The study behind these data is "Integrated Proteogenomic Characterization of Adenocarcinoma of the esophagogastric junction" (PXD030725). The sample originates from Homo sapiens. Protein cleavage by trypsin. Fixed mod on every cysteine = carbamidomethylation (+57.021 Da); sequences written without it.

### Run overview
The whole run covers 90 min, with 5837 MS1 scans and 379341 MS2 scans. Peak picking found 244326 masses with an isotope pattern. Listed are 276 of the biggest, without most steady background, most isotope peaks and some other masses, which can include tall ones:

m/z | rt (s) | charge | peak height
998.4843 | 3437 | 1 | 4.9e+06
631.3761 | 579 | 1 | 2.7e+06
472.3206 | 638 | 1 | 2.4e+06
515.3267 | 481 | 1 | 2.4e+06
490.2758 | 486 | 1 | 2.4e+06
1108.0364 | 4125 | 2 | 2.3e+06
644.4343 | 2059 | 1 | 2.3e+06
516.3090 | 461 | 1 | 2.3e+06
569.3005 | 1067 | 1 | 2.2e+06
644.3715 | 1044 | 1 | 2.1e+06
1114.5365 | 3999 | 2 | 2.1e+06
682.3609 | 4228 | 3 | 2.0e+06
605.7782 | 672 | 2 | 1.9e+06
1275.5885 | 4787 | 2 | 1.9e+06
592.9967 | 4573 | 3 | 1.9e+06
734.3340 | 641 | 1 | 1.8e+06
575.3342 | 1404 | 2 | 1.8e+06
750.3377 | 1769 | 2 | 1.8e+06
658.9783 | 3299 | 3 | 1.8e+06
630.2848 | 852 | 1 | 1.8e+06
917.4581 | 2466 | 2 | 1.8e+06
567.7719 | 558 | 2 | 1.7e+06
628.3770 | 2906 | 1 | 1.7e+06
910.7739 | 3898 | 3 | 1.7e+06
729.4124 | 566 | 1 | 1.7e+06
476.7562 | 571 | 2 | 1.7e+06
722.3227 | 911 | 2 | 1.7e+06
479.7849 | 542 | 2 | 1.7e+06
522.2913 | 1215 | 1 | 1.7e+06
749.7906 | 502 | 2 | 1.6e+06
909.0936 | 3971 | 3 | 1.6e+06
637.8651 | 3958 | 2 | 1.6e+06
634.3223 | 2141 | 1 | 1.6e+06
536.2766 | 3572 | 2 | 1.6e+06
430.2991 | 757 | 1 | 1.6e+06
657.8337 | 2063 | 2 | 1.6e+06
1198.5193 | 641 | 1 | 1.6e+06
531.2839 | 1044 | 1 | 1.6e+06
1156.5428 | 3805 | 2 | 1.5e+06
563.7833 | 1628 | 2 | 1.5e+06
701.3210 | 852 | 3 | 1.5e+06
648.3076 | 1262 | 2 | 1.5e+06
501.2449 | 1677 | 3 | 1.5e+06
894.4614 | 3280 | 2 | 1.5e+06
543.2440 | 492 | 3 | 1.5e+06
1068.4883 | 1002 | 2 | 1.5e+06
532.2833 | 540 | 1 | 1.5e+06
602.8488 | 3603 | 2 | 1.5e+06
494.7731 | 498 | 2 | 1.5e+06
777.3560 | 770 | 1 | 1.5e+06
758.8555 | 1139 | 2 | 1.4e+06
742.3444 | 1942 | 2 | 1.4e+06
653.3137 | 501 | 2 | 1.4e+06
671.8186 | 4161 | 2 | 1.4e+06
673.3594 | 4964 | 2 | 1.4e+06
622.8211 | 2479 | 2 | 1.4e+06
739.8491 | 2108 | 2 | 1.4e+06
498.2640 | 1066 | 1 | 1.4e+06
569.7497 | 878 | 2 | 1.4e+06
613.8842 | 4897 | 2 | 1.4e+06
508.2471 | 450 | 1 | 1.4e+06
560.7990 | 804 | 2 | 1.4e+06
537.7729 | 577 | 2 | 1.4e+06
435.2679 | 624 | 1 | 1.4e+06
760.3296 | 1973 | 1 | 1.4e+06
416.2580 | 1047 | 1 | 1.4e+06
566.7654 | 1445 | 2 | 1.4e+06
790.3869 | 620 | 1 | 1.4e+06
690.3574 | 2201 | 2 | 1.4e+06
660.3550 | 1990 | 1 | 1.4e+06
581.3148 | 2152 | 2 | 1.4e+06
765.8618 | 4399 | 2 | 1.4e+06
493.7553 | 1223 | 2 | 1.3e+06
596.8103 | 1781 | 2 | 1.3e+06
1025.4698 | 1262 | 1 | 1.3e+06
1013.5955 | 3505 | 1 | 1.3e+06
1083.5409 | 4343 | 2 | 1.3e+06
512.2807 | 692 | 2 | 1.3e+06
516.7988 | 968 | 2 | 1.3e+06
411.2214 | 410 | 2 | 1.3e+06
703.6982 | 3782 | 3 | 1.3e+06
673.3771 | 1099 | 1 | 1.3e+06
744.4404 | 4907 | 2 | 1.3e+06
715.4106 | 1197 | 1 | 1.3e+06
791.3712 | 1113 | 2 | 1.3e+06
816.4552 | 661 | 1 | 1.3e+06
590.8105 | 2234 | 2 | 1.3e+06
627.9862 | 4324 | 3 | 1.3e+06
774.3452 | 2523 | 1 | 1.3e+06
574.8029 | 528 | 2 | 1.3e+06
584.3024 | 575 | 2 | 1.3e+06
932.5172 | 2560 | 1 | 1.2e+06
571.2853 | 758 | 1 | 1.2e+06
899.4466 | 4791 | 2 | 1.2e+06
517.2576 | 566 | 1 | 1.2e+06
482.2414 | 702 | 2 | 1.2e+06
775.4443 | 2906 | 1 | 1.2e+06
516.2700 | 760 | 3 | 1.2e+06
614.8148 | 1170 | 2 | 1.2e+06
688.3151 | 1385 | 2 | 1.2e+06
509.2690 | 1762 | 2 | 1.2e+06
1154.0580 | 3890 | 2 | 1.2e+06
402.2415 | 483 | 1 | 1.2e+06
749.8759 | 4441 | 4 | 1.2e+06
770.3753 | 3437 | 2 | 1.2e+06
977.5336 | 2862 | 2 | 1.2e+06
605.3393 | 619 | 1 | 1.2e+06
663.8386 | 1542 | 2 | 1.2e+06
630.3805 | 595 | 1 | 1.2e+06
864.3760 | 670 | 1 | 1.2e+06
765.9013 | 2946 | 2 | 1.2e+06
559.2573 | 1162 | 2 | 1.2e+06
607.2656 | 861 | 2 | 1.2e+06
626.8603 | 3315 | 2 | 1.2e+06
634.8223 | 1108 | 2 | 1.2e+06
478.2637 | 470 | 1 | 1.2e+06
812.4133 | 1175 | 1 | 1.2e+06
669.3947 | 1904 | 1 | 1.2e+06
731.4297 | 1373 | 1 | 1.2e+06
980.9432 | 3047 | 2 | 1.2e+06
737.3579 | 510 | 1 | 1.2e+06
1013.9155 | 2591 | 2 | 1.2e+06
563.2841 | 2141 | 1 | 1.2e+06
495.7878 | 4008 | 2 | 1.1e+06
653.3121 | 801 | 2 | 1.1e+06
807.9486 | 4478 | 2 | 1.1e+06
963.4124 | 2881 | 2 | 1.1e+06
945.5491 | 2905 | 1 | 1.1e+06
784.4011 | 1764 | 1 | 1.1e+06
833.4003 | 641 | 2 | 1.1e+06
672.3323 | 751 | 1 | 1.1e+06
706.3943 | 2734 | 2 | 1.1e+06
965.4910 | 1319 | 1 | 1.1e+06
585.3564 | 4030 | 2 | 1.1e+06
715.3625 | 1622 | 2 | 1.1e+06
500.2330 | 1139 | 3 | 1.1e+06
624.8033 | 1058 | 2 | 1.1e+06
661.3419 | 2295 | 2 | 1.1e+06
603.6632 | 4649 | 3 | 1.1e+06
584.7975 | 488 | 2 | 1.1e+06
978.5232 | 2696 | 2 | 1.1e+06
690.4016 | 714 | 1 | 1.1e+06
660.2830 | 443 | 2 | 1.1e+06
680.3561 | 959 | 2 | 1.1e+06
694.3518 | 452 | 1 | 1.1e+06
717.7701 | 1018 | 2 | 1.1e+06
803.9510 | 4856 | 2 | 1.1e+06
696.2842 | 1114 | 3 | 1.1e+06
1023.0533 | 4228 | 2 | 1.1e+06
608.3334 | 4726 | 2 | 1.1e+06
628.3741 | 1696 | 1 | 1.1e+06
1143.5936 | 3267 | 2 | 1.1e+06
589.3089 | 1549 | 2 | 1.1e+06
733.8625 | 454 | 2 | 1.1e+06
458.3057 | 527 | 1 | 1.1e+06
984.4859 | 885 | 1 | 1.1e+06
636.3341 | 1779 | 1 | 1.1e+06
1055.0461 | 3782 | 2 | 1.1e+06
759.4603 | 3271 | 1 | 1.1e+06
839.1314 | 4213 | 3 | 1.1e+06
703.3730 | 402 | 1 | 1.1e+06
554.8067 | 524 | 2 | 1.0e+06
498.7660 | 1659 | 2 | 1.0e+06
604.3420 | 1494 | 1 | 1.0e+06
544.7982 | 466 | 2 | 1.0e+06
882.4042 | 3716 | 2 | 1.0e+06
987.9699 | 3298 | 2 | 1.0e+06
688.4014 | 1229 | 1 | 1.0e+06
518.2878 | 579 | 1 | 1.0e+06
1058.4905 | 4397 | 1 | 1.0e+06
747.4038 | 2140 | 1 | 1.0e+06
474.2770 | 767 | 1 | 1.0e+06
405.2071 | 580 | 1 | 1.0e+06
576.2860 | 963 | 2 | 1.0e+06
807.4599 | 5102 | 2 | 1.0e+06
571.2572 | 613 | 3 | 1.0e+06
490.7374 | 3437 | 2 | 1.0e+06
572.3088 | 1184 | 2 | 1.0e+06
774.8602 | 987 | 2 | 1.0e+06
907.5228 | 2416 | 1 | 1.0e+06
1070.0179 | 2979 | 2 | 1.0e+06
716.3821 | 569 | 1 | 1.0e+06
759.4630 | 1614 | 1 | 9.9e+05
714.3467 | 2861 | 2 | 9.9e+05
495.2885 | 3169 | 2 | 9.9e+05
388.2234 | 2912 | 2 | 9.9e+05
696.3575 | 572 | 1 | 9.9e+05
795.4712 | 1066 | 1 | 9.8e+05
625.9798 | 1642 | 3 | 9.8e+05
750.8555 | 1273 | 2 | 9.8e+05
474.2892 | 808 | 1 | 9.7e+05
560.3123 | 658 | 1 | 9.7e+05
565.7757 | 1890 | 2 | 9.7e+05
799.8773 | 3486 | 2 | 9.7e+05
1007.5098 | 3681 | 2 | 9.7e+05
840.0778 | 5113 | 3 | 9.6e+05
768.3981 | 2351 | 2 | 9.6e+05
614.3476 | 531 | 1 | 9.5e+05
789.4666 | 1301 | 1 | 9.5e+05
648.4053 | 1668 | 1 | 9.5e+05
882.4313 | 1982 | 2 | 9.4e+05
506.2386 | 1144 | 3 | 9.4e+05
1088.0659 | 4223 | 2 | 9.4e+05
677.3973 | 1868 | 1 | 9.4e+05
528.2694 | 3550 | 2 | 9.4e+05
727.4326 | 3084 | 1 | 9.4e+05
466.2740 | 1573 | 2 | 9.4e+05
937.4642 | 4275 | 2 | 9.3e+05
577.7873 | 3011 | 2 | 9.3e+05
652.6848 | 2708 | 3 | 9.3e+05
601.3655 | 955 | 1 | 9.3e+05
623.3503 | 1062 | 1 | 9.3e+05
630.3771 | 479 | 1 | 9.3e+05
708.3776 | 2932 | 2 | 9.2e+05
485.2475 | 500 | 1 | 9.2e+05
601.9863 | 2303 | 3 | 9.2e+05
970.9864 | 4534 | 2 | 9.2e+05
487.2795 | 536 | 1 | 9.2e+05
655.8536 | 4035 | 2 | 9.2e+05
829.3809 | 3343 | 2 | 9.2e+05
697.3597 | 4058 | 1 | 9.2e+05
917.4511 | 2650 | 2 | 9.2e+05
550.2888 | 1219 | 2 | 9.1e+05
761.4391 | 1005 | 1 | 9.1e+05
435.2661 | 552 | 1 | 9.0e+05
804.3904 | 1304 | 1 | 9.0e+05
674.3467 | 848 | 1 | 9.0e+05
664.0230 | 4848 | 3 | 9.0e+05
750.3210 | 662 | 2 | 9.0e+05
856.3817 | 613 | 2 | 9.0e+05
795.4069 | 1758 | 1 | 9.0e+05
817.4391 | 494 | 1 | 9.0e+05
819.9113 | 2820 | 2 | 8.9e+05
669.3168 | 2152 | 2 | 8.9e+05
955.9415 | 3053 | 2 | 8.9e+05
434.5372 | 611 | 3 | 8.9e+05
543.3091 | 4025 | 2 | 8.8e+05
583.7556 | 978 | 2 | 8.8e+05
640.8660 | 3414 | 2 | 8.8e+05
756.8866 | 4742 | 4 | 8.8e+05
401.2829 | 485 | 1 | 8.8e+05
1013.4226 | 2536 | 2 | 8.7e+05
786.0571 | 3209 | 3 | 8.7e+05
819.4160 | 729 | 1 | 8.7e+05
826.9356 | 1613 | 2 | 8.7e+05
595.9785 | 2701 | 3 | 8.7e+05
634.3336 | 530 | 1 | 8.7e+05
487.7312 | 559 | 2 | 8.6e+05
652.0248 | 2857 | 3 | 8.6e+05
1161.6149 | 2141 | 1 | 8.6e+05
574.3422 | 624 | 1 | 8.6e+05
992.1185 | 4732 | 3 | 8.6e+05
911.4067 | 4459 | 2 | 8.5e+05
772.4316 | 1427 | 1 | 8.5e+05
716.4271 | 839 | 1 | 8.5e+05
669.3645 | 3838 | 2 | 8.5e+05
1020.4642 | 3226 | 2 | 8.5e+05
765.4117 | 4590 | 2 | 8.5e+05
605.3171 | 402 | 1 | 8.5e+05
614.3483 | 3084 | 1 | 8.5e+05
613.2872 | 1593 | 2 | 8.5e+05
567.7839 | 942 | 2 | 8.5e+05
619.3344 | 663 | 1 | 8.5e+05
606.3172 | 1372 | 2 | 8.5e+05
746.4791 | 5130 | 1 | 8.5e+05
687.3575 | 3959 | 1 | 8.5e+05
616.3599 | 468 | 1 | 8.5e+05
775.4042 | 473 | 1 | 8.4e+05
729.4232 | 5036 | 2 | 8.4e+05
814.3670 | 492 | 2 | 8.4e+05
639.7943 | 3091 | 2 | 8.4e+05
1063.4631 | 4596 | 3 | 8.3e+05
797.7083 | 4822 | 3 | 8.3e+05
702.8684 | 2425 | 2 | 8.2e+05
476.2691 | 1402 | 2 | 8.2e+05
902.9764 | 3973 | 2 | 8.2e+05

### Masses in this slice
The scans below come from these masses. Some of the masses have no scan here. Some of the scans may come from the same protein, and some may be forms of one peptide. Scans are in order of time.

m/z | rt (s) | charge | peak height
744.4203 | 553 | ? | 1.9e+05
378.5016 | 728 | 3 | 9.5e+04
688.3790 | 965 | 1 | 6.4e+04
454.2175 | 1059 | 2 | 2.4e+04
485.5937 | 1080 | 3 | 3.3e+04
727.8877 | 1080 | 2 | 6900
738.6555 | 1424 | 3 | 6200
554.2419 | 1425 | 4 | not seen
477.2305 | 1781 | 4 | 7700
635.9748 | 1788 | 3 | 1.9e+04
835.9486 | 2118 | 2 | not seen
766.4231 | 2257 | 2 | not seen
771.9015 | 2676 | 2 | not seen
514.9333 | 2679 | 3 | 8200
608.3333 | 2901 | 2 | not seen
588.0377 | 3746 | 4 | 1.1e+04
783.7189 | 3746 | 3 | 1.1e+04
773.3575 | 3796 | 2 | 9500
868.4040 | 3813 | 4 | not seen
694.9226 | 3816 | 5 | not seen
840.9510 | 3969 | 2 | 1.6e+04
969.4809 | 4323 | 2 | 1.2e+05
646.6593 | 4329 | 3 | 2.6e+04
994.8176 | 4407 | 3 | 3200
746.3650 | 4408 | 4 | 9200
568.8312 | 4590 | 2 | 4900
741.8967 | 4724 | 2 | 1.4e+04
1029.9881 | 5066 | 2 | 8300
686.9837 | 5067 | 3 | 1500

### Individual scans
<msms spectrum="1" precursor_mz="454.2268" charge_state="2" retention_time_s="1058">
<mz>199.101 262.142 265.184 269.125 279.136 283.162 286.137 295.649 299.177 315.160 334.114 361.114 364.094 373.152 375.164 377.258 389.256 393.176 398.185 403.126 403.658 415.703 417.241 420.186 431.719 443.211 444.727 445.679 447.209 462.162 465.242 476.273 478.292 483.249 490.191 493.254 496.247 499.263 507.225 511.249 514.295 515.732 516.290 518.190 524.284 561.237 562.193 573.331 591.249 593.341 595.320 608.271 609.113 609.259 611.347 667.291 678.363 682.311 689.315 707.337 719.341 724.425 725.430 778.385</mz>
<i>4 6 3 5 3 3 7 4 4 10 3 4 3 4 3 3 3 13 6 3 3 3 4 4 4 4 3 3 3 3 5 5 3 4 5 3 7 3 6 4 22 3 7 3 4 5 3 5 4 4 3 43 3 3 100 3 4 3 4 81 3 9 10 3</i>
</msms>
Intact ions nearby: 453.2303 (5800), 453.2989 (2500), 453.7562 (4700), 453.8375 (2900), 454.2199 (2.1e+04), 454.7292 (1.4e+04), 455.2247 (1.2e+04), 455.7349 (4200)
Assigned peaks:
y2 +DK 262.142
y3 +M 393.176
y4 +N 507.225
y5 +T 608.271
y6 +V 707.337
y3-18 375.164
y4-17 490.191
y5-17 591.249
y6-18 689.315
internal TNMD 462.162
Best match: SIVTNMDK
Estimated probability: 99%
From: Nck-associated protein 1-like (NCKAP1L, P55160)

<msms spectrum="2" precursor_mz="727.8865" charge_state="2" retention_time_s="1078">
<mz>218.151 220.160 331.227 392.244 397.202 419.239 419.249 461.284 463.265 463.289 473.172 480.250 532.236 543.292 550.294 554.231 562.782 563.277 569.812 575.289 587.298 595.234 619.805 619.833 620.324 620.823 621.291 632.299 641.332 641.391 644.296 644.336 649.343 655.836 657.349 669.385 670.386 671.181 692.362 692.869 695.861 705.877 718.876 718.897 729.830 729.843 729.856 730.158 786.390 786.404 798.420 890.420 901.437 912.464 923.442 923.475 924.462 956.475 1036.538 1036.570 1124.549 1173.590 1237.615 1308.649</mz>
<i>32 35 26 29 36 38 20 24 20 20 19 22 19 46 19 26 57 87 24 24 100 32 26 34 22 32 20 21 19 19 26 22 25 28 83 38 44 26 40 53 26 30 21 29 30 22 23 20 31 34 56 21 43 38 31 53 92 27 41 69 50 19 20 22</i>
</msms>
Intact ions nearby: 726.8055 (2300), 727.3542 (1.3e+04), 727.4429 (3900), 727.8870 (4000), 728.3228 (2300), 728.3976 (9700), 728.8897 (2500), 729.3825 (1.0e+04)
Assigned peaks:
y2 +AK 218.151
y3 +L 331.227
y6 +NPD 657.349
y7 +E 786.404
y8 +H 923.442
y9 +L 1036.538
y10 +H 1173.590
y10^2+ 587.298
y12^2+ +PL 692.362
b4 419.239
b6 +LH 669.385
b7 +E 798.420
b8 +N 912.464
b10 +PD 1124.549
b10^2+ 562.782
b11 +L 1237.615
b12 +A 1308.649
precursor-18^2+ 718.876
internal PDLA 397.202
internal PLHL 461.284
y12^2+ iso1 692.869
Best match: APLHLHENPDLAK
Estimated probability: 99%
From: Nck-associated protein 1-like (NCKAP1L, P55160)

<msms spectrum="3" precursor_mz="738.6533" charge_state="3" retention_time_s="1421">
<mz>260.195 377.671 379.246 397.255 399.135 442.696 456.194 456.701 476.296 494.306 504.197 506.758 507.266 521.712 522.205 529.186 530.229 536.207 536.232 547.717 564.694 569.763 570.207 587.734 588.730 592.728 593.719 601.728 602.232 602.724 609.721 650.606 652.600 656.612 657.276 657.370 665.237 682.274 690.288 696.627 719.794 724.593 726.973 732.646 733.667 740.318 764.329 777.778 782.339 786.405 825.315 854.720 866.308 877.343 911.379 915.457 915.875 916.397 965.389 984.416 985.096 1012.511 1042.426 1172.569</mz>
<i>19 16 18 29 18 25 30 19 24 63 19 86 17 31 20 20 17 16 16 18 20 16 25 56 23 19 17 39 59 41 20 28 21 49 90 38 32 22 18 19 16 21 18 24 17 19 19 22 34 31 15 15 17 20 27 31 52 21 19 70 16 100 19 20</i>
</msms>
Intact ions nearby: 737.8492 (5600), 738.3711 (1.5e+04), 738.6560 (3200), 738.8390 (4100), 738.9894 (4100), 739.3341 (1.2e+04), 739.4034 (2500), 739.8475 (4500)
Assigned peaks:
y2 +LK 260.195
y3 +H 397.255
y4 +P 494.306
y5 +Y 657.370
y6 +E 786.405
y7 +E 915.457
y8 +P 1012.511
y8^2+ 506.758
y14^2+ 915.875
y15^2+ +H 984.416
y15^3+ 656.612
b6 782.339
b7 +E 911.379
b7^2+ 456.194
b8 +M 1042.426
b8^2+ 521.712
b9^2+ +C 601.728
y3-18 379.246
y4-18 476.296
b6-18 764.329
b9-18^2+ 592.728
precursor-18^3+ 732.646
Best match: FVHCTHEMCPEEYPHLK
Estimated probability: 99%
From: Nck-associated protein 1-like (NCKAP1L, P55160)

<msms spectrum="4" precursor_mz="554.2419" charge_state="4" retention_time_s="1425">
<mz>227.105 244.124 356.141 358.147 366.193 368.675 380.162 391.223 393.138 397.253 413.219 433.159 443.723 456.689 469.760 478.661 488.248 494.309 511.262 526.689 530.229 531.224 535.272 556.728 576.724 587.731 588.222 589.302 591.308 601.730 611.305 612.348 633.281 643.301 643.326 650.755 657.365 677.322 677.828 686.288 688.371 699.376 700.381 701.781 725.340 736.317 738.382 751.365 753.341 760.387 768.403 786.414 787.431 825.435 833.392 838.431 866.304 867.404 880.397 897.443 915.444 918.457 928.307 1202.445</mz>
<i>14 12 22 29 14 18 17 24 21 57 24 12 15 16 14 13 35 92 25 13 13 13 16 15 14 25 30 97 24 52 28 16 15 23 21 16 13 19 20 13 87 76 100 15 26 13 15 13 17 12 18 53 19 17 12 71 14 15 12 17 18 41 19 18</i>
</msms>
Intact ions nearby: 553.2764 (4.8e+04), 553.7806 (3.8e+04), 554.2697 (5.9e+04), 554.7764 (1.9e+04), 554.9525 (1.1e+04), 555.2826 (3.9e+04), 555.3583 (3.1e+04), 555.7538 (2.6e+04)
The same neutral mass as scan 3, in a different charge state and at about the same time. The peaks in common include that scan's b9^2+, y3, y4, y5, y6 and y7.
Assigned peaks:
y3 +HLK 397.253
y4 +P 494.309
y5 +Y 657.365
y6 +E 786.414
y7 +E 915.444
b9 1202.445
b9^2+ 601.730
y6-18 768.403
y7-18 897.443
y10-18^2+ 643.301
b3-18 366.193
internal PEE 356.141
internal YPHL 511.262
Best match: FVHCTHEMCPEEYPHLK
Estimated probability: 90%
From: Nck-associated protein 1-like (NCKAP1L, P55160)

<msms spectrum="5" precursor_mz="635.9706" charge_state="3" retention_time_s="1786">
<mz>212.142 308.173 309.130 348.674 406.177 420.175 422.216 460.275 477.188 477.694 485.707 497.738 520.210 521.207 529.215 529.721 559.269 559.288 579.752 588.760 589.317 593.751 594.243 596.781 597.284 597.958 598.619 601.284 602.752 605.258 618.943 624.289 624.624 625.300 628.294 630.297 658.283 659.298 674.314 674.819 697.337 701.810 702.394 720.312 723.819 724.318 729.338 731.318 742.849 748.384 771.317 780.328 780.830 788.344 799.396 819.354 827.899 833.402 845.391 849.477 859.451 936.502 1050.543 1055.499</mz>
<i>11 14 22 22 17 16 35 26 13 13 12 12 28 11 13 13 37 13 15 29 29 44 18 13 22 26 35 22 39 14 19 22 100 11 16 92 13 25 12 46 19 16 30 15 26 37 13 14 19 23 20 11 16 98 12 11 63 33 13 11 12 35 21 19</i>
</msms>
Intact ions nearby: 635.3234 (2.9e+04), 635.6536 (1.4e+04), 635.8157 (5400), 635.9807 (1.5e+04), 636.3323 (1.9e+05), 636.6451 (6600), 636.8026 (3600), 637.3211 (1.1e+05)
Assigned peaks:
y4 460.275
y5 +E 589.317
y6 +L 702.394
y7 +F 849.477
y8 +S 936.502
y9 +N 1050.543
y11^2+ +HC 674.314
y12^2+ +H 742.849
y13^2+ +L 799.396
y14^2+ +G 827.899
y15^3+ +H 597.958
b3 +NHG 309.130
b4 +L 422.216
b5 +H 559.269
b6^2+ +H 348.674
b8^2+ +CN 485.707
b9^2+ +S 529.215
b10^2+ +F 602.752
b11^2+ +L 659.298
b12^2+ +E 723.819
b13^2+ +E 788.344
y10-18^2+ 596.781
y10-17^2+ 597.284
b7-17^2+ 420.175
b8-17^2+ 477.188
b9-18^2+ 520.210
b10-18^2+ 593.751
b10-17^2+ 594.243
precursor-17^3+ 630.297
internal HGL 308.173
b8-17^2+ iso1 477.694
b9^2+ iso1 529.721
b12^2+ iso1 724.318
Best match: NHGLHHCNSFLEELAK
Estimated probability: 99%
From: Nck-associated protein 1-like (NCKAP1L, P55160)

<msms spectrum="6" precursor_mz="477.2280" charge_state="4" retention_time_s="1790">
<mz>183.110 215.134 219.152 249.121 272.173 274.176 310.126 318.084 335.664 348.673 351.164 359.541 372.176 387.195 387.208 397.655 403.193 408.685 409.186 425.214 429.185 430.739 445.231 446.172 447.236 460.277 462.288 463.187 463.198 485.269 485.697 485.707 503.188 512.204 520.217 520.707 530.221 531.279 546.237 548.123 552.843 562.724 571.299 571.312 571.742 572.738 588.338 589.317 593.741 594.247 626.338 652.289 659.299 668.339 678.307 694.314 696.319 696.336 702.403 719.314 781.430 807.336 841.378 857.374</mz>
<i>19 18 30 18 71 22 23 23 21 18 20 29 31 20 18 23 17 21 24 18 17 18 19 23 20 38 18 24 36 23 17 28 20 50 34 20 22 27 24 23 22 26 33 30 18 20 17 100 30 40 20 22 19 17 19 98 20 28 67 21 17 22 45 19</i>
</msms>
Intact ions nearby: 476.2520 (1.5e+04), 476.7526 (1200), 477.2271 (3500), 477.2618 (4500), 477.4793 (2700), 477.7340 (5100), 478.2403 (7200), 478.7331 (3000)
Same neutral mass as scan 5, at another charge and at about the same time. Shared peaks include that scan's b6^2+, b8^2+, b11^2+, y4, y5 and y6.
Assigned peaks:
y4 460.277
y5 +E 589.317
y6 +L 702.403
b6 696.336
b6^2+ 348.673
b8^2+ +CN 485.707
b11^2+ +SFL 659.299
y5-18 571.312
b9-18^2+ 520.217
b9-17^2+ 520.707
b10-17^2+ 594.247
a6 668.339
internal LEE 372.176
internal HGLH 445.231
Best match: NHGLHHCNSFLEELAK
Estimated probability: 90%
From: Nck-associated protein 1-like (NCKAP1L, P55160)

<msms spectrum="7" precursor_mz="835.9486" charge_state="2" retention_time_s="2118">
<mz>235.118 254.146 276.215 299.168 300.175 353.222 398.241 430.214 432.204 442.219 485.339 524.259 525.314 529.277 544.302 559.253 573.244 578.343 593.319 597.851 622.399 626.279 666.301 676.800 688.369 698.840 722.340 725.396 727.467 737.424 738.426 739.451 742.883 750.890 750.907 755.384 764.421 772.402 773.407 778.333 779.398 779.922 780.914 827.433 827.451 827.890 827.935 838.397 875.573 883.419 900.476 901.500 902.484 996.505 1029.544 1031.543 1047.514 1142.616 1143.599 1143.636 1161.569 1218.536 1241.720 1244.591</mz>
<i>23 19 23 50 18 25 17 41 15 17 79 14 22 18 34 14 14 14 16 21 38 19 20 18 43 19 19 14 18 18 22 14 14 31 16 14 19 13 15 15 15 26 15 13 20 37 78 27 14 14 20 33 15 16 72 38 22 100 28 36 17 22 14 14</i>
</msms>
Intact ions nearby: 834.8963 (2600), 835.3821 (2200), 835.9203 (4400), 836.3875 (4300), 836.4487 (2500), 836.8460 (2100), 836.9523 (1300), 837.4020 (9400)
Assigned peaks:
y4 485.339
y5 +H 622.399
y6 +D 737.424
y7 +Y 900.476
y8 +E 1029.544
y9 +L 1142.616
y12^2+ +QMV 750.890
y13^2+ +G 779.398
b3 +LGQ 299.168
b4 +M 430.214
b5 +V 529.277
b12^2+ 698.840
precursor-17^2+ 827.433
Best match: LGQMVLEYDHPLKK
Estimated probability: 99%
From: Nck-associated protein 1-like (NCKAP1L, P55160)

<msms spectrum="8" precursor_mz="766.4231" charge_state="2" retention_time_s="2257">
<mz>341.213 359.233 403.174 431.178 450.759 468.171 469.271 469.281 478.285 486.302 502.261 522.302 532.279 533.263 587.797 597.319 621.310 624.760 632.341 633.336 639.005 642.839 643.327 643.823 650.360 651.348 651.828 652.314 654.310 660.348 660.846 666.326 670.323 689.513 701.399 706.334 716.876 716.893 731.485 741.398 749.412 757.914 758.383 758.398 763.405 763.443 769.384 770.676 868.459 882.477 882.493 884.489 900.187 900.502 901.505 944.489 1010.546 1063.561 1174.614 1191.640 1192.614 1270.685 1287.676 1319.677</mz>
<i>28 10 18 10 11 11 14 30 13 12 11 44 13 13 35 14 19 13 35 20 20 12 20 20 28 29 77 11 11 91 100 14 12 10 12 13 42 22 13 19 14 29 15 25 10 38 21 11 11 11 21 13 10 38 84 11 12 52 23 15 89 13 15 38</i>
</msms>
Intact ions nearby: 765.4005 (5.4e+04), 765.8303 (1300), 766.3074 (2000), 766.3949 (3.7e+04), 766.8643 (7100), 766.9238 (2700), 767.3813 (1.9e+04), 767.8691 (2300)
Assigned peaks:
y3 +LAR 359.233
y4 +Y 522.302
y5 +Q 650.360
y6 +L 763.443
y7 +H 900.502
y7^2+ 450.759
y8 +Y 1063.561
y8^2+ 532.279
y9 +Q 1191.640
y10 +Q 1319.677
y10^2+ 660.348
y11^2+ +I 716.893
b3 +VIQ 341.213
b4 +Q 469.281
b5 +Y 632.341
b6 +H 769.384
b7 +L 882.477
b8 +Q 1010.546
y5-17 633.336
y9-17 1174.614
y9-17^2+ 587.797
y10-17^2+ 651.828
a6 741.398
precursor-17^2+ 757.914
y10^2+ iso1 660.846
Best match: VIQQYHLQYLAR
Estimated probability: 99%
From: Nck-associated protein 1-like (NCKAP1L, P55160)

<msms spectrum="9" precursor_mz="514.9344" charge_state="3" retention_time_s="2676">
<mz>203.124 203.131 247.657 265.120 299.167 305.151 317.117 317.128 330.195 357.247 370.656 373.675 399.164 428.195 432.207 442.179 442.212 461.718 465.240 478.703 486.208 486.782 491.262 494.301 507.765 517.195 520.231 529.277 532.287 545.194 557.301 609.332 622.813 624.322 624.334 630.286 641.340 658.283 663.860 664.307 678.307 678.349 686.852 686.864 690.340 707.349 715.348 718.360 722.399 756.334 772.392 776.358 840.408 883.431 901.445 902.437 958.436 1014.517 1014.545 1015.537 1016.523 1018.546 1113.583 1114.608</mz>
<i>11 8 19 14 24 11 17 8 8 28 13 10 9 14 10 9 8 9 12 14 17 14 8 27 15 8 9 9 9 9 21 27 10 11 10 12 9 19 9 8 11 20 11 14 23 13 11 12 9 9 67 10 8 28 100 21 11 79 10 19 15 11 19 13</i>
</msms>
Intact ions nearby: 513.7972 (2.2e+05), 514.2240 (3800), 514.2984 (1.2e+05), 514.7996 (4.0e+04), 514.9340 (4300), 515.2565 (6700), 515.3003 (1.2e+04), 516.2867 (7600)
Against scan 7, the neutral mass is about 128.10 Da lighter. The peaks in common include that scan's b3 and b5. Moved by the same mass: scan 7's y4 to 357.247 (y3 here), y5 to 494.301 (y4 here), y6 to 609.332 (y5 here), y7 to 772.392 (y6 here), y8 to 901.445 (y7 here).
Assigned peaks:
y3 +PLK 357.247
y4 +H 494.301
y4^2+ 247.657
y5 +D 609.332
y6 +Y 772.392
y7 +E 901.445
y8 +L 1014.517
y8^2+ 507.765
y9 +V 1113.583
y9^2+ 557.301
y10^2+ +M 622.813
y11^2+ +Q 686.852
y12^2+ +G 715.348
b3 +LGQ 299.167
b5 +MV 529.277
y7-18 883.431
y7-18^2+ 442.212
b12-17^2+ 690.340
internal GQM 317.128
internal EYDH 545.194
Best match: LGQMVLEYDHPLK
Estimated probability: 99%
From: Nck-associated protein 1-like (NCKAP1L, P55160)

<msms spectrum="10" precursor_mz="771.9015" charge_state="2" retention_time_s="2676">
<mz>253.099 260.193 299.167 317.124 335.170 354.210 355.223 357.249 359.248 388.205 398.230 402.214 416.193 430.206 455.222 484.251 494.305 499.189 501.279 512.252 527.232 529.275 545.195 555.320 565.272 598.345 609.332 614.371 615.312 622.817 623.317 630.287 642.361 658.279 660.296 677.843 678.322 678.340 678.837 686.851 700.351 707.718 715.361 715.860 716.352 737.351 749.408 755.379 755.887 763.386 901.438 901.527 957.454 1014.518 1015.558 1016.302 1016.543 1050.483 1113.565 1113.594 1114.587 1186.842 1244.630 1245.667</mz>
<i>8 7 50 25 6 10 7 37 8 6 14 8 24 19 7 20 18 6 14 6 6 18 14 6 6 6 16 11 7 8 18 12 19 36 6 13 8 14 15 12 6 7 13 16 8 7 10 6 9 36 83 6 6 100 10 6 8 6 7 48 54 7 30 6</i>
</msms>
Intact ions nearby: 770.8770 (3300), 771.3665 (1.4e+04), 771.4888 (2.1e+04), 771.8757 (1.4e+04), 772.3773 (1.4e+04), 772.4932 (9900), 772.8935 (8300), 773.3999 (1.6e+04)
The same neutral mass as scan 9, at another charge and at about the same time. Shared peaks include scan 9's y4, y5, y7, y8, y9, y10^2+, y11^2+ and y12^2+.
Assigned peaks:
y2 +LK 260.193
y3 +P 357.249
y4 +H 494.305
y5 +D 609.332
y7 +EY 901.438
y8 +L 1014.518
y9 +V 1113.594
y10 +M 1244.630
y10^2+ 622.817
y11^2+ +Q 686.851
y12^2+ +G 715.361
b3 +LGQ 299.167
b4 +M 430.206
b5 +V 529.275
b6 +L 642.361
y6-17 755.379
y11-18^2+ 677.843
y11-17^2+ 678.340
b5-17 512.252
a4 402.214
a5 501.279
precursor-17^2+ 763.386
internal GQM 317.124
internal GQMV 416.193
internal EYDH 545.195
y11-17^2+ iso1 678.837
y12^2+ iso1 715.860
Best match: LGQMVLEYDHPLK
Estimated probability: 99%
From: Nck-associated protein 1-like (NCKAP1L, P55160)

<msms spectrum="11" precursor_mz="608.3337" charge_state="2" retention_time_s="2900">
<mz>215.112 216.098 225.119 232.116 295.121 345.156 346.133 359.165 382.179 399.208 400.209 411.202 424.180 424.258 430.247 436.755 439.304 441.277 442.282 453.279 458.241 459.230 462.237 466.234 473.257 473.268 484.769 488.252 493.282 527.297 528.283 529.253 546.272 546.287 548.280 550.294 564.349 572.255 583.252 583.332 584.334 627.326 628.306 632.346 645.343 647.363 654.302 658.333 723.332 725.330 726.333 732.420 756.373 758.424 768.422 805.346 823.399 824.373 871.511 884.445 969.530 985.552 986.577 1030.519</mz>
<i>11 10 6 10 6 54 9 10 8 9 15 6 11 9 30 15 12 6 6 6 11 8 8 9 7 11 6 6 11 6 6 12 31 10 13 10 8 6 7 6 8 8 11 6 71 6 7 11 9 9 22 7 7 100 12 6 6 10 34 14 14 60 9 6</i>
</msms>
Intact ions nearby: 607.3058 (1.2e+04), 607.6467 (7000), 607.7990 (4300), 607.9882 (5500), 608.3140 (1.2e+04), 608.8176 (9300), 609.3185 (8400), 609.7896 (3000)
Assigned peaks:
y3 +HSR 399.208
y4 +F 546.272
y5 +V 645.343
y6 +I 758.424
y7 +L 871.511
y8 +N 985.552
y8^2+ 493.282
b3 +VMN 345.156
b4 +L 458.241
y3-17 382.179
y4-17 529.253
y5-18 627.326
y8-17^2+ 484.769
a4 430.247
Best match: VMNLIVFHSR
Estimated probability: 99%
From: Nck-associated protein 1-like (NCKAP1L, P55160)

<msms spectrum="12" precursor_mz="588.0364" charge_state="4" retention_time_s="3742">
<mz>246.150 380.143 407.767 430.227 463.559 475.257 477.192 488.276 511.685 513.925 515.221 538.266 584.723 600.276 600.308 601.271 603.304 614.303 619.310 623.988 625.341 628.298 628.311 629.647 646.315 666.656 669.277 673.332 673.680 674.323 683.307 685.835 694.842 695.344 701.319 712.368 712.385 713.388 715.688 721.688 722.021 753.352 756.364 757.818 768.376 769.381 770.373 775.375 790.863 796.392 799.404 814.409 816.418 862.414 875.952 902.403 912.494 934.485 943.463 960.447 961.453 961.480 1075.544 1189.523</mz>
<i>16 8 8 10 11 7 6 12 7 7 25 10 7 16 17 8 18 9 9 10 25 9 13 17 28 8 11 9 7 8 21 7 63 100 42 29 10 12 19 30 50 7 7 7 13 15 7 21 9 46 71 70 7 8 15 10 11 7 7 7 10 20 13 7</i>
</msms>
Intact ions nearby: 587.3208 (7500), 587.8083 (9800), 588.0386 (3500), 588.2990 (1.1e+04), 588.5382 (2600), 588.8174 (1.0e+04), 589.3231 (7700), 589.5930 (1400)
Assigned peaks:
y4 488.276
y5 +H 625.341
y6 +S 712.368
y7 +S 799.404
y8 +L 912.494
y9 +Y 1075.544
y11^2+ +SE 646.315
y12^2+ +P 694.842
y12^3+ 463.559
y13^2+ +F 768.376
y16^3+ +HTI 629.647
y18^3+ +FE 721.688
b5 600.276
b6 +T 701.319
b7 +I 814.409
b8 +F 961.480
y6-17 695.344
y12-18^2+ 685.835
y14-17^2+ 816.418
b6-18 683.307
b7-18 796.392
b8-18 943.463
a6 673.332
internal SEY 380.143
internal FEHT 515.221
y18^3+ iso1 722.021
Best match: SVFEHTIFPSEYLSSHLEAR
Estimated probability: 99%
From: Nck-associated protein 1-like (NCKAP1L, P55160)

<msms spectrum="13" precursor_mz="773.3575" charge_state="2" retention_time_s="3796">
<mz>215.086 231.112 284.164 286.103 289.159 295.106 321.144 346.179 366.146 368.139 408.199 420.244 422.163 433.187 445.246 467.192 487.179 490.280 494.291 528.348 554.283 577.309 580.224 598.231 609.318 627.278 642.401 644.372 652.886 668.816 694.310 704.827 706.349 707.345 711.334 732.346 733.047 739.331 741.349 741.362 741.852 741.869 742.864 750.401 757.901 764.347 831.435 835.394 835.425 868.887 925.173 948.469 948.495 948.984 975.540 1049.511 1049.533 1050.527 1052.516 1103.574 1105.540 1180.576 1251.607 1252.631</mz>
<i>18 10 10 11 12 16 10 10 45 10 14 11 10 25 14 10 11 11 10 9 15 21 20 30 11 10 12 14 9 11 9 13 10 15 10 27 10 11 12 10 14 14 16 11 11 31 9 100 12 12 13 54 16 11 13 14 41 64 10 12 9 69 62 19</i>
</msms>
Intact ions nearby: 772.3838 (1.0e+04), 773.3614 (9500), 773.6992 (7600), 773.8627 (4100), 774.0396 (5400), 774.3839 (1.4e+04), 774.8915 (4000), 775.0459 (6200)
Assigned peaks:
y4 490.280
y5 +S 577.309
y6 +E 706.349
y7 +E 835.394
y8 +L 948.469
y9 +T 1049.533
y10 +M 1180.576
y11 +A 1251.607
b2 +M[Oxidation]F 295.106
b3 +A 366.146
b5 +MT 598.231
b6 +L 711.334
b2-64 231.112
b4-64 433.187
b5-18 580.224
precursor-18^2+ 764.347
internal MTL 346.179
Best match: M[Oxidation]FAMTLEESAMLR
Estimated probability: 99%
From: Nck-associated protein 1-like (NCKAP1L, P55160)

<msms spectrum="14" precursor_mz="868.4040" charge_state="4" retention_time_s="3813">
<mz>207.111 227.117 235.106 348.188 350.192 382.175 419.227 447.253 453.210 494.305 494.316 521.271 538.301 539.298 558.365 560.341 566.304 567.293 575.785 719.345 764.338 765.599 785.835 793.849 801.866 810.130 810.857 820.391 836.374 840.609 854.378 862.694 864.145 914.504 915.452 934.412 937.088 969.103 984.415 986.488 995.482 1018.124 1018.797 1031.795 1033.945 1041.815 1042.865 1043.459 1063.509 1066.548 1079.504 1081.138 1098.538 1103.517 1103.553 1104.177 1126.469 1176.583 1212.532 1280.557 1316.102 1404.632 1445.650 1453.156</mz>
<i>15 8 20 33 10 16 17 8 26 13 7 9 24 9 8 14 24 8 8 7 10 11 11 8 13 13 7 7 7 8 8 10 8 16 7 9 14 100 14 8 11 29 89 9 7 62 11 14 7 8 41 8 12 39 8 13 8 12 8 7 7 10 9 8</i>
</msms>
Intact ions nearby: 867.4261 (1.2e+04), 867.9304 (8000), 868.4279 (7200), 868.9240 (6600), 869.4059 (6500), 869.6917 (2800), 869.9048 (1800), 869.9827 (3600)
Against scan 3, this peptide measures about 1256.65 Da heavier. The peaks in common include that scan's y4, y7 and y15^2+.
Assigned peaks:
y4 494.305
y7 +EEY 915.452
y15^2+ 984.415
y16^2+ +V 1033.945
y22^2+ 1404.632
y23^2+ +P 1453.156
y23^3+ 969.103
y24^3+ +F 1018.124
y25^3+ +A 1041.815
y26^3+ +I 1079.504
b2 +YA 235.106
b3 +I 348.188
b4 +A 419.227
b5 +F 566.304
y8-17 995.482
a2 207.111
a5 538.301
precursor-17^4+ 864.145
Best match: YAIAFPLICAHFVHCTHEMCPEEYPHLK
Estimated probability: 90%
From: Nck-associated protein 1-like (NCKAP1L, P55160)

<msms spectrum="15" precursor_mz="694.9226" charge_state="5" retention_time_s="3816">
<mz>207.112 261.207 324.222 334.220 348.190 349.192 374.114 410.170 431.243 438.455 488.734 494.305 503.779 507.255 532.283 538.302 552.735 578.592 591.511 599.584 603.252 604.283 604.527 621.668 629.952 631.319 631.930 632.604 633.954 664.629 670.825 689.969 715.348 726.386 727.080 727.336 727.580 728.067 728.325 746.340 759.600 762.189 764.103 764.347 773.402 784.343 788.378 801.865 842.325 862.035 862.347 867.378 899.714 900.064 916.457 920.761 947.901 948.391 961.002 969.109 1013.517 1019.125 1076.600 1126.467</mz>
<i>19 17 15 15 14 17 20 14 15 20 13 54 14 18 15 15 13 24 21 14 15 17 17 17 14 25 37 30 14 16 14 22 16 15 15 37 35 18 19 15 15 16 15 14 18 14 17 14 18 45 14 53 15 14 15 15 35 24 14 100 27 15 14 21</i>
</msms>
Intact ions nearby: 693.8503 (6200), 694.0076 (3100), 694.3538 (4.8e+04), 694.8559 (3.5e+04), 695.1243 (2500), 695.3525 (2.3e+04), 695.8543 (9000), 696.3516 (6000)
The same neutral mass as scan 14, in a different charge state and at about the same time. The peaks in common include that scan's b3, y4 and y23^3+.
Assigned peaks:
y4 494.305
y18^3+ 784.343
y23^3+ 969.109
b3 +YAI 348.190
a2 207.112
Best match: YAIAFPLICAHFVHCTHEMCPEEYPHLK
Estimated probability: 60%
From: Nck-associated protein 1-like (NCKAP1L, P55160), if the peptide is right

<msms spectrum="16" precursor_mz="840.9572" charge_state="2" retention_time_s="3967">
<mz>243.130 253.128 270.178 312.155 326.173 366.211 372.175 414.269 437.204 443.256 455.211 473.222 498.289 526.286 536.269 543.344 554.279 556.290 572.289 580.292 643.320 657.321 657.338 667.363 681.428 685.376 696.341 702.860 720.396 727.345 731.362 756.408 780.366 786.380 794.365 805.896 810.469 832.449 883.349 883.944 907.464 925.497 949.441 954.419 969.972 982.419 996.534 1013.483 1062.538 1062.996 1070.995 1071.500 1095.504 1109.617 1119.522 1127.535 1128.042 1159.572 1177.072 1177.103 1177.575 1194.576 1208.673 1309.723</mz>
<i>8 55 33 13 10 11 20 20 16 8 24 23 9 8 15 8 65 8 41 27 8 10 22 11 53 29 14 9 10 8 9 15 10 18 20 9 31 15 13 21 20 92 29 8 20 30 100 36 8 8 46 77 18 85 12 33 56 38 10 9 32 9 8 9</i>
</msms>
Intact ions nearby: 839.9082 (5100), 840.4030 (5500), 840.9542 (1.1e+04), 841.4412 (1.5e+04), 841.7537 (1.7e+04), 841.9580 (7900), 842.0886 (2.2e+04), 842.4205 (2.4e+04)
Assigned peaks:
y4 414.269
y7 +PGL 681.428
y8 +E 810.469
y9 +D 925.497
y10 +A 996.534
y11 +L 1109.617
y12 +V 1208.673
y13 +T 1309.723
b2 +EL 243.130
b3 +E 372.175
b4 +T 473.222
b5 +V 572.289
b6 +L 685.376
b7 +A 756.408
b4-18 455.211
b5-18 554.279
b6-18 667.363
precursor-17^2+ 832.449
Best match: ELETVLADEPGLLGPK
Estimated probability: 99%
From: Nck-associated protein 1-like (NCKAP1L, P55160)

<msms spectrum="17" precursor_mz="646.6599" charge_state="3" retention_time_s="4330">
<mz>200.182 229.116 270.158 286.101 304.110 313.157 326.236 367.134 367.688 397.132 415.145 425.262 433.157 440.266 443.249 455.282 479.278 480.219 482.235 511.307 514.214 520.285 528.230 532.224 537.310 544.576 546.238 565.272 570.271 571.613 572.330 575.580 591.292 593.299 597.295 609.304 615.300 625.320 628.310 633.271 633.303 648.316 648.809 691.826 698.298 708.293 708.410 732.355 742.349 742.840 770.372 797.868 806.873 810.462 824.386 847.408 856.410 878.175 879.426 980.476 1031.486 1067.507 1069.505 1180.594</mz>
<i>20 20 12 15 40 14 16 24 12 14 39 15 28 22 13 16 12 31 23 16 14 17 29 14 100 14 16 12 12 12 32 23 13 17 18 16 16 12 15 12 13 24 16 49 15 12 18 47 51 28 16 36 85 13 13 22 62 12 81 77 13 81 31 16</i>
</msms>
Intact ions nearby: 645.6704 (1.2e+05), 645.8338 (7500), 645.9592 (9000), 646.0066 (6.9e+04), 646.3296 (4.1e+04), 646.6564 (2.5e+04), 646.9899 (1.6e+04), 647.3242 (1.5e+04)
Assigned peaks:
y3 +HLR 425.262
y4 +F 572.330
y5 +C 732.355
y6 +F 879.426
y7 +T 980.476
y8 +S 1067.507
y9 +L 1180.594
y10^2+ +D 648.316
y11^2+ +S 691.826
y12^2+ +T 742.349
y13^2+ +E 806.873
y14^2+ +V 856.410
b4 455.282
y7-17^2+ 482.235
y13-18^2+ 797.868
y14-18^2+ 847.408
internal VE 229.116
internal ETSD 433.157
internal LVET 443.249
Best match: LLVETSDLSTFCFHLR
Estimated probability: 99%
From: Nck-associated protein 1-like (NCKAP1L, P55160)
Probably mixed in: DNHLLGTFDLTGIPPAPR/3 at m/z 645.34, with b3 367.134, b4 480.219, y5 537.310, b5 593.299

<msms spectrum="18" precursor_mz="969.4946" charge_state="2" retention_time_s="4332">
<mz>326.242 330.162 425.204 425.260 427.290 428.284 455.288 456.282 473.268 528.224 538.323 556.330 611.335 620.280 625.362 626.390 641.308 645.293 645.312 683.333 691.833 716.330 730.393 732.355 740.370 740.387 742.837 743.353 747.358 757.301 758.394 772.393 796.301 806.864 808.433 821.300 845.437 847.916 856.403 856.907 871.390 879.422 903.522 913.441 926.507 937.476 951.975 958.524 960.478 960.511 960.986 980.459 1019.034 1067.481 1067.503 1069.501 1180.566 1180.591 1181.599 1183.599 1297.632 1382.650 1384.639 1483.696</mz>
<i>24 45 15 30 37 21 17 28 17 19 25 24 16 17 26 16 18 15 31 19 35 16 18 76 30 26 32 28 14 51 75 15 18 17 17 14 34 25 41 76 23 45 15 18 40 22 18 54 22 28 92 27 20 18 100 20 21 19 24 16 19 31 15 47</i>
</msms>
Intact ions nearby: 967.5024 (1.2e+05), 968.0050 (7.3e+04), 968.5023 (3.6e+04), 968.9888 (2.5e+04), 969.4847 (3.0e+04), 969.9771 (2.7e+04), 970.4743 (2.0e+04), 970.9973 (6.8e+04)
Same neutral mass as scan 17, in a different charge state and at about the same time. Recurring here: scan 17's y5, y6, y7, y8, y9, y11^2+, y13^2+ and y14^2+.
Assigned peaks:
y3 +HLR 425.260
y5 +CF 732.355
y6 +F 879.422
y7 +T 980.459
y8 +S 1067.503
y9 +L 1180.591
y11 +SD 1382.650
y11^2+ 691.833
y12 +T 1483.696
y13^2+ +E 806.864
y14^2+ +V 856.403
b3 +LLV 326.242
b4 +E 455.288
b5 +T 556.330
b7 +SD 758.394
b9 +LS 958.524
b5-18 538.323
b6-18 625.362
b7-18 740.387
a4 427.290
a7 730.393
precursor-18^2+ 960.478
precursor-17^2+ 960.986
internal VET 330.162
y14^2+ iso1 856.907
y9 iso1 1181.599
Best match: LLVETSDLSTFCFHLR
Estimated probability: 99%
From: Nck-associated protein 1-like (NCKAP1L, P55160)

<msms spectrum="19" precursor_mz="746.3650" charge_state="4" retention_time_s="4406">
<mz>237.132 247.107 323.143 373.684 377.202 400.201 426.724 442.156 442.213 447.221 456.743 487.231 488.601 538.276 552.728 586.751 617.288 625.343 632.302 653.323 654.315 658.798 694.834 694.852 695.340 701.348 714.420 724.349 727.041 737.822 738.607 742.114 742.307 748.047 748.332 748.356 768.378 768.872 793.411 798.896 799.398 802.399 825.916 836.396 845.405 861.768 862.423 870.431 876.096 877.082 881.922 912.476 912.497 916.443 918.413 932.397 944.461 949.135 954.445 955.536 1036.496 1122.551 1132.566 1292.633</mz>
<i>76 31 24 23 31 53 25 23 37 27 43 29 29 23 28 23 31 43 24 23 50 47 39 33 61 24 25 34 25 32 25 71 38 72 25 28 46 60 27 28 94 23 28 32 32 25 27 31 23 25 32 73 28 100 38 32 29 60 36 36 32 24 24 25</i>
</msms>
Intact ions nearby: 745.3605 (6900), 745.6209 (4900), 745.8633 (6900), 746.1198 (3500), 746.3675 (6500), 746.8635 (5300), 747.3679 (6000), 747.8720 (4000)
Against scan 12, the neutral mass is about 633.31 Da heavier. Recurring here: scan 12's y5, y7, y8, y12^2+ and y13^2+.
Assigned peaks:
y5 625.343
y7 +SS 799.398
y8 +L 912.497
y8^2+ 456.743
y9^2+ +Y 538.276
y12^2+ +PSE 694.852
y13^2+ +F 768.378
y22^3+ 861.768
y24^3+ +VY 949.135
b2 +HV 237.132
b3 +Y 400.201
b4 +S 487.231
b10^2+ 617.288
b12^2+ +TI 724.349
b16^2+ 954.445
y6-17 695.340
y19-18^2+ 1122.551
b7-18 802.399
b11-18^2+ 658.798
precursor-17^4+ 742.114
Best match: HVYSFSVFEHTIFPSEYLSSHLEAR
Estimated probability: 90%
From: Nck-associated protein 1-like (NCKAP1L, P55160)

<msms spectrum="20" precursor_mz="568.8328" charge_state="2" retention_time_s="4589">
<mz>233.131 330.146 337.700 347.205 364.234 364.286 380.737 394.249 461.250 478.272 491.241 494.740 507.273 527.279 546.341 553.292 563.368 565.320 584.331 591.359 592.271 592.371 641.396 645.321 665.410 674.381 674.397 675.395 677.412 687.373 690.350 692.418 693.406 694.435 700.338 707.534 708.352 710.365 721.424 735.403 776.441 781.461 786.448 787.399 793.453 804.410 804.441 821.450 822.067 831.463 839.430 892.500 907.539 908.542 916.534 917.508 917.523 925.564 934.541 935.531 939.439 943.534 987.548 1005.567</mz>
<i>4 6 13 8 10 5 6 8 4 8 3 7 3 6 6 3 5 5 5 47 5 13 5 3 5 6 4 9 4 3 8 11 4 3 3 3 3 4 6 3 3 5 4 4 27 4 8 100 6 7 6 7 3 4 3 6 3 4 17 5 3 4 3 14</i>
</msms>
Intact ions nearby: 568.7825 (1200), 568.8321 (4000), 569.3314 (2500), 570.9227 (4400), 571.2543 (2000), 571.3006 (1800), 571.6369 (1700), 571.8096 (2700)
Assigned peaks:
b3 +LHL 364.234
b4 +N 478.272
b5 +L 591.359
b6 +T 692.418
b7 +E 821.450
b8 +L 934.541
b9 +A 1005.567
y6-18 641.396
b4-17 461.250
b6-18 674.397
b6-17 675.395
b6-18^2+ 337.700
b7-17 804.410
b8-18 916.534
b8-17 917.508
b9-18 987.548
a5 563.368
a7 793.453
Best match: LHLNLTELAL
Estimated probability: 99%
From: Nck-associated protein 1-like (NCKAP1L, P55160)

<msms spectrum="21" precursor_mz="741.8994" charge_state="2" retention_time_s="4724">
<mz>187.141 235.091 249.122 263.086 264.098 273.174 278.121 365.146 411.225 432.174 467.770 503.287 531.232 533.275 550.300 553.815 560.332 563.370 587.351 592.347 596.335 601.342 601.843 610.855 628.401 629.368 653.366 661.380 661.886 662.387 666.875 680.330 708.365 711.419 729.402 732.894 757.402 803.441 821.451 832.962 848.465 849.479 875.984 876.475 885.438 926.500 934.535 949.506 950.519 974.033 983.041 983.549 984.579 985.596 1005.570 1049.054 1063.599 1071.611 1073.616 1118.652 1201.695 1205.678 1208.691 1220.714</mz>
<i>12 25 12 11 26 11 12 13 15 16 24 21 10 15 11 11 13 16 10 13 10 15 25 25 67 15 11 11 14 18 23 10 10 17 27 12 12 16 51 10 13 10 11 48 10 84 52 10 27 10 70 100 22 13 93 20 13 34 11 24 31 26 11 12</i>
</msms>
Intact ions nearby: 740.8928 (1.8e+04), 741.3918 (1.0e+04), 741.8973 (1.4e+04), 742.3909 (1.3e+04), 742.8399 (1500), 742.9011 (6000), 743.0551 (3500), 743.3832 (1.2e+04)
Against scan 20, the neutral mass is about 346.13 Da heavier. Recurring here: scan 20's b7, b8 and b9.
Assigned peaks:
y2 +MN 264.098
y3 +T 365.146
b7 821.451
b7^2+ 411.225
b8 +L 934.535
b8^2+ 467.770
b9 +A 1005.570
b9^2+ 503.287
b10 +L 1118.652
b7-18 803.441
b11-18 1201.695
b11-18^2+ 601.342
b11-17^2+ 601.843
b12-18^2+ 666.875
precursor-18^2+ 732.894
Best match: LHLNLTELALTMN
Estimated probability: 65%
From: Nck-associated protein 1-like (NCKAP1L, P55160), if the peptide is right

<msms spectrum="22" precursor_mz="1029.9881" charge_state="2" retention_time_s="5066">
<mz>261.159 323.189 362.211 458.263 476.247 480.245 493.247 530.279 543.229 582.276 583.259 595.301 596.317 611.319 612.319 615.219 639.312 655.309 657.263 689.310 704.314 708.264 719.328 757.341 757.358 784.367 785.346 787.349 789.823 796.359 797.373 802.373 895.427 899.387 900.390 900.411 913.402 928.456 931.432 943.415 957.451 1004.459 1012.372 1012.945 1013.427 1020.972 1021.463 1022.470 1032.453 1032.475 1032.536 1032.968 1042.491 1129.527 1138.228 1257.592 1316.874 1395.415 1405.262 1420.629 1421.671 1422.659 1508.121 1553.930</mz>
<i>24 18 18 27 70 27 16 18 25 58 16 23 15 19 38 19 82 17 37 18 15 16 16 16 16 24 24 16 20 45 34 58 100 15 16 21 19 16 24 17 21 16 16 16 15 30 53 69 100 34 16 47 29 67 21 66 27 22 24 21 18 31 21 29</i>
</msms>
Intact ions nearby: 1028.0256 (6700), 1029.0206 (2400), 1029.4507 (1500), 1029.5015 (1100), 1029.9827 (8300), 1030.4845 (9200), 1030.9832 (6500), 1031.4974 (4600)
Assigned peaks:
y4 582.276
y6 +DV 796.359
y7 +V 895.427
y8 +F 1042.491
y9 +S 1129.527
y10 +Q 1257.592
y11 +Y 1420.629
b2 +FL 261.159
b3 +T 362.211
b4 +N 476.247
b5 +Y 639.312
b6 +Y 802.373
b6-18 784.367
b6-17 785.346
b7-17 913.402
a5 611.319
precursor-18^2+ 1020.972
precursor-17^2+ 1021.463
Best match: FLTNYYQSFVDVMEFR
Estimated probability: 99%
From: Nck-associated protein 1-like (NCKAP1L, P55160)

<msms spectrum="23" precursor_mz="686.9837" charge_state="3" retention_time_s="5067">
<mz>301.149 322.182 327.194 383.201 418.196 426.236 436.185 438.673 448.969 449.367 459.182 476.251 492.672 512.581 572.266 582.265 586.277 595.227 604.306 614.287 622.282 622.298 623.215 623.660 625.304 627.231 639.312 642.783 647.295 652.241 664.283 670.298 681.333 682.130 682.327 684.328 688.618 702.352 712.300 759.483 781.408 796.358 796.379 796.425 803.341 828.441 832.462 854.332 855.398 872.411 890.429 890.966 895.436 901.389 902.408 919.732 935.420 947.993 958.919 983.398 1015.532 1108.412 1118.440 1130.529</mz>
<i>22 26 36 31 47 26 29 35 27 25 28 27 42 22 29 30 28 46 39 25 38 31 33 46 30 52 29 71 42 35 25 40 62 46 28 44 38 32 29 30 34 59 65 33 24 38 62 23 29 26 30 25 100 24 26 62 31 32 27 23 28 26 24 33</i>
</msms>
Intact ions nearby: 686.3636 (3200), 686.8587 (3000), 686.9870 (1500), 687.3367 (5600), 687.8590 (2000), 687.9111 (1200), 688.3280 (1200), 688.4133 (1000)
The same neutral mass as scan 22, at another charge and at about the same time. Recurring here: scan 22's b4, b5, y4, y6 and y7.
Assigned peaks:
y2 +FR 322.182
y4 +ME 582.265
y5 +V 681.333
y6 +D 796.358
y7 +V 895.436
b4 476.251
b5 +Y 639.312
b5-17 622.282
Best match: FLTNYYQSFVDVMEFR
Estimated probability: 90%
From: Nck-associated protein 1-like (NCKAP1L, P55160)

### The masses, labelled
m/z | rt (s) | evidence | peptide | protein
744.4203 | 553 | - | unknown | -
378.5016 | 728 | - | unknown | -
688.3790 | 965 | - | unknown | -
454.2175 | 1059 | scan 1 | SIVTNMDK | NCKAP1L
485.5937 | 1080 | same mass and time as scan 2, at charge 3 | APLHLHENPDLAK | NCKAP1L
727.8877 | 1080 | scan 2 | APLHLHENPDLAK | NCKAP1L
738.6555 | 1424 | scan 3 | FVHCTHEMCPEEYPHLK | NCKAP1L
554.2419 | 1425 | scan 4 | FVHCTHEMCPEEYPHLK | NCKAP1L
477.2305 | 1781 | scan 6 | NHGLHHCNSFLEELAK | NCKAP1L
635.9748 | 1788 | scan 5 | NHGLHHCNSFLEELAK | NCKAP1L
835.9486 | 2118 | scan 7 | LGQMVLEYDHPLKK | NCKAP1L
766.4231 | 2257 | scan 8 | VIQQYHLQYLAR | NCKAP1L
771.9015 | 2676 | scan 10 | LGQMVLEYDHPLK | NCKAP1L
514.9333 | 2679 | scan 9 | LGQMVLEYDHPLK | NCKAP1L
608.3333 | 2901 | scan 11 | VMNLIVFHSR | NCKAP1L
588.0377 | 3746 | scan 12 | SVFEHTIFPSEYLSSHLEAR | NCKAP1L
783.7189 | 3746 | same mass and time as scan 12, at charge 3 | SVFEHTIFPSEYLSSHLEAR | NCKAP1L
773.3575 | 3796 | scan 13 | M[Oxidation]FAMTLEESAMLR | NCKAP1L
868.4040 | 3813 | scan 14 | YAIAFPLICAHFVHCTHEMCPEEYPHLK | NCKAP1L
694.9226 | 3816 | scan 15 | YAIAFPLICAHFVHCTHEMCPEEYPHLK (uncertain) | NCKAP1L, if the peptide is right
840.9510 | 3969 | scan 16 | ELETVLADEPGLLGPK | NCKAP1L
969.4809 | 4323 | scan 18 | LLVETSDLSTFCFHLR | NCKAP1L
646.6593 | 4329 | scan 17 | LLVETSDLSTFCFHLR | NCKAP1L
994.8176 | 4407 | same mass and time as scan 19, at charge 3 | HVYSFSVFEHTIFPSEYLSSHLEAR | NCKAP1L
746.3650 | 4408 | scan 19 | HVYSFSVFEHTIFPSEYLSSHLEAR | NCKAP1L
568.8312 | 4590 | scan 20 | LHLNLTELAL | NCKAP1L
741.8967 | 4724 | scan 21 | LHLNLTELALTMN (uncertain) | NCKAP1L, if the peptide is right
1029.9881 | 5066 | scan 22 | FLTNYYQSFVDVMEFR | NCKAP1L
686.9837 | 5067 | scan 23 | FLTNYYQSFVDVMEFR | NCKAP1L

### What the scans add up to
- Scans 1, 2, 3, 4, 5, 6, 7, 8, 9, 10, 11, 12, 13, 14, 16, 17, 18, 19, 20, 22 and 23: 16 peptides of Nck-associated protein 1-like (NCKAP1L, P55160). These scans cover residues 87-102, 176-189, 350-365, 424-435, 501-523, 531-546, 551-607, 671-688 and 692-716 of its 1127 residues. Scans 15 and 21 may belong here too.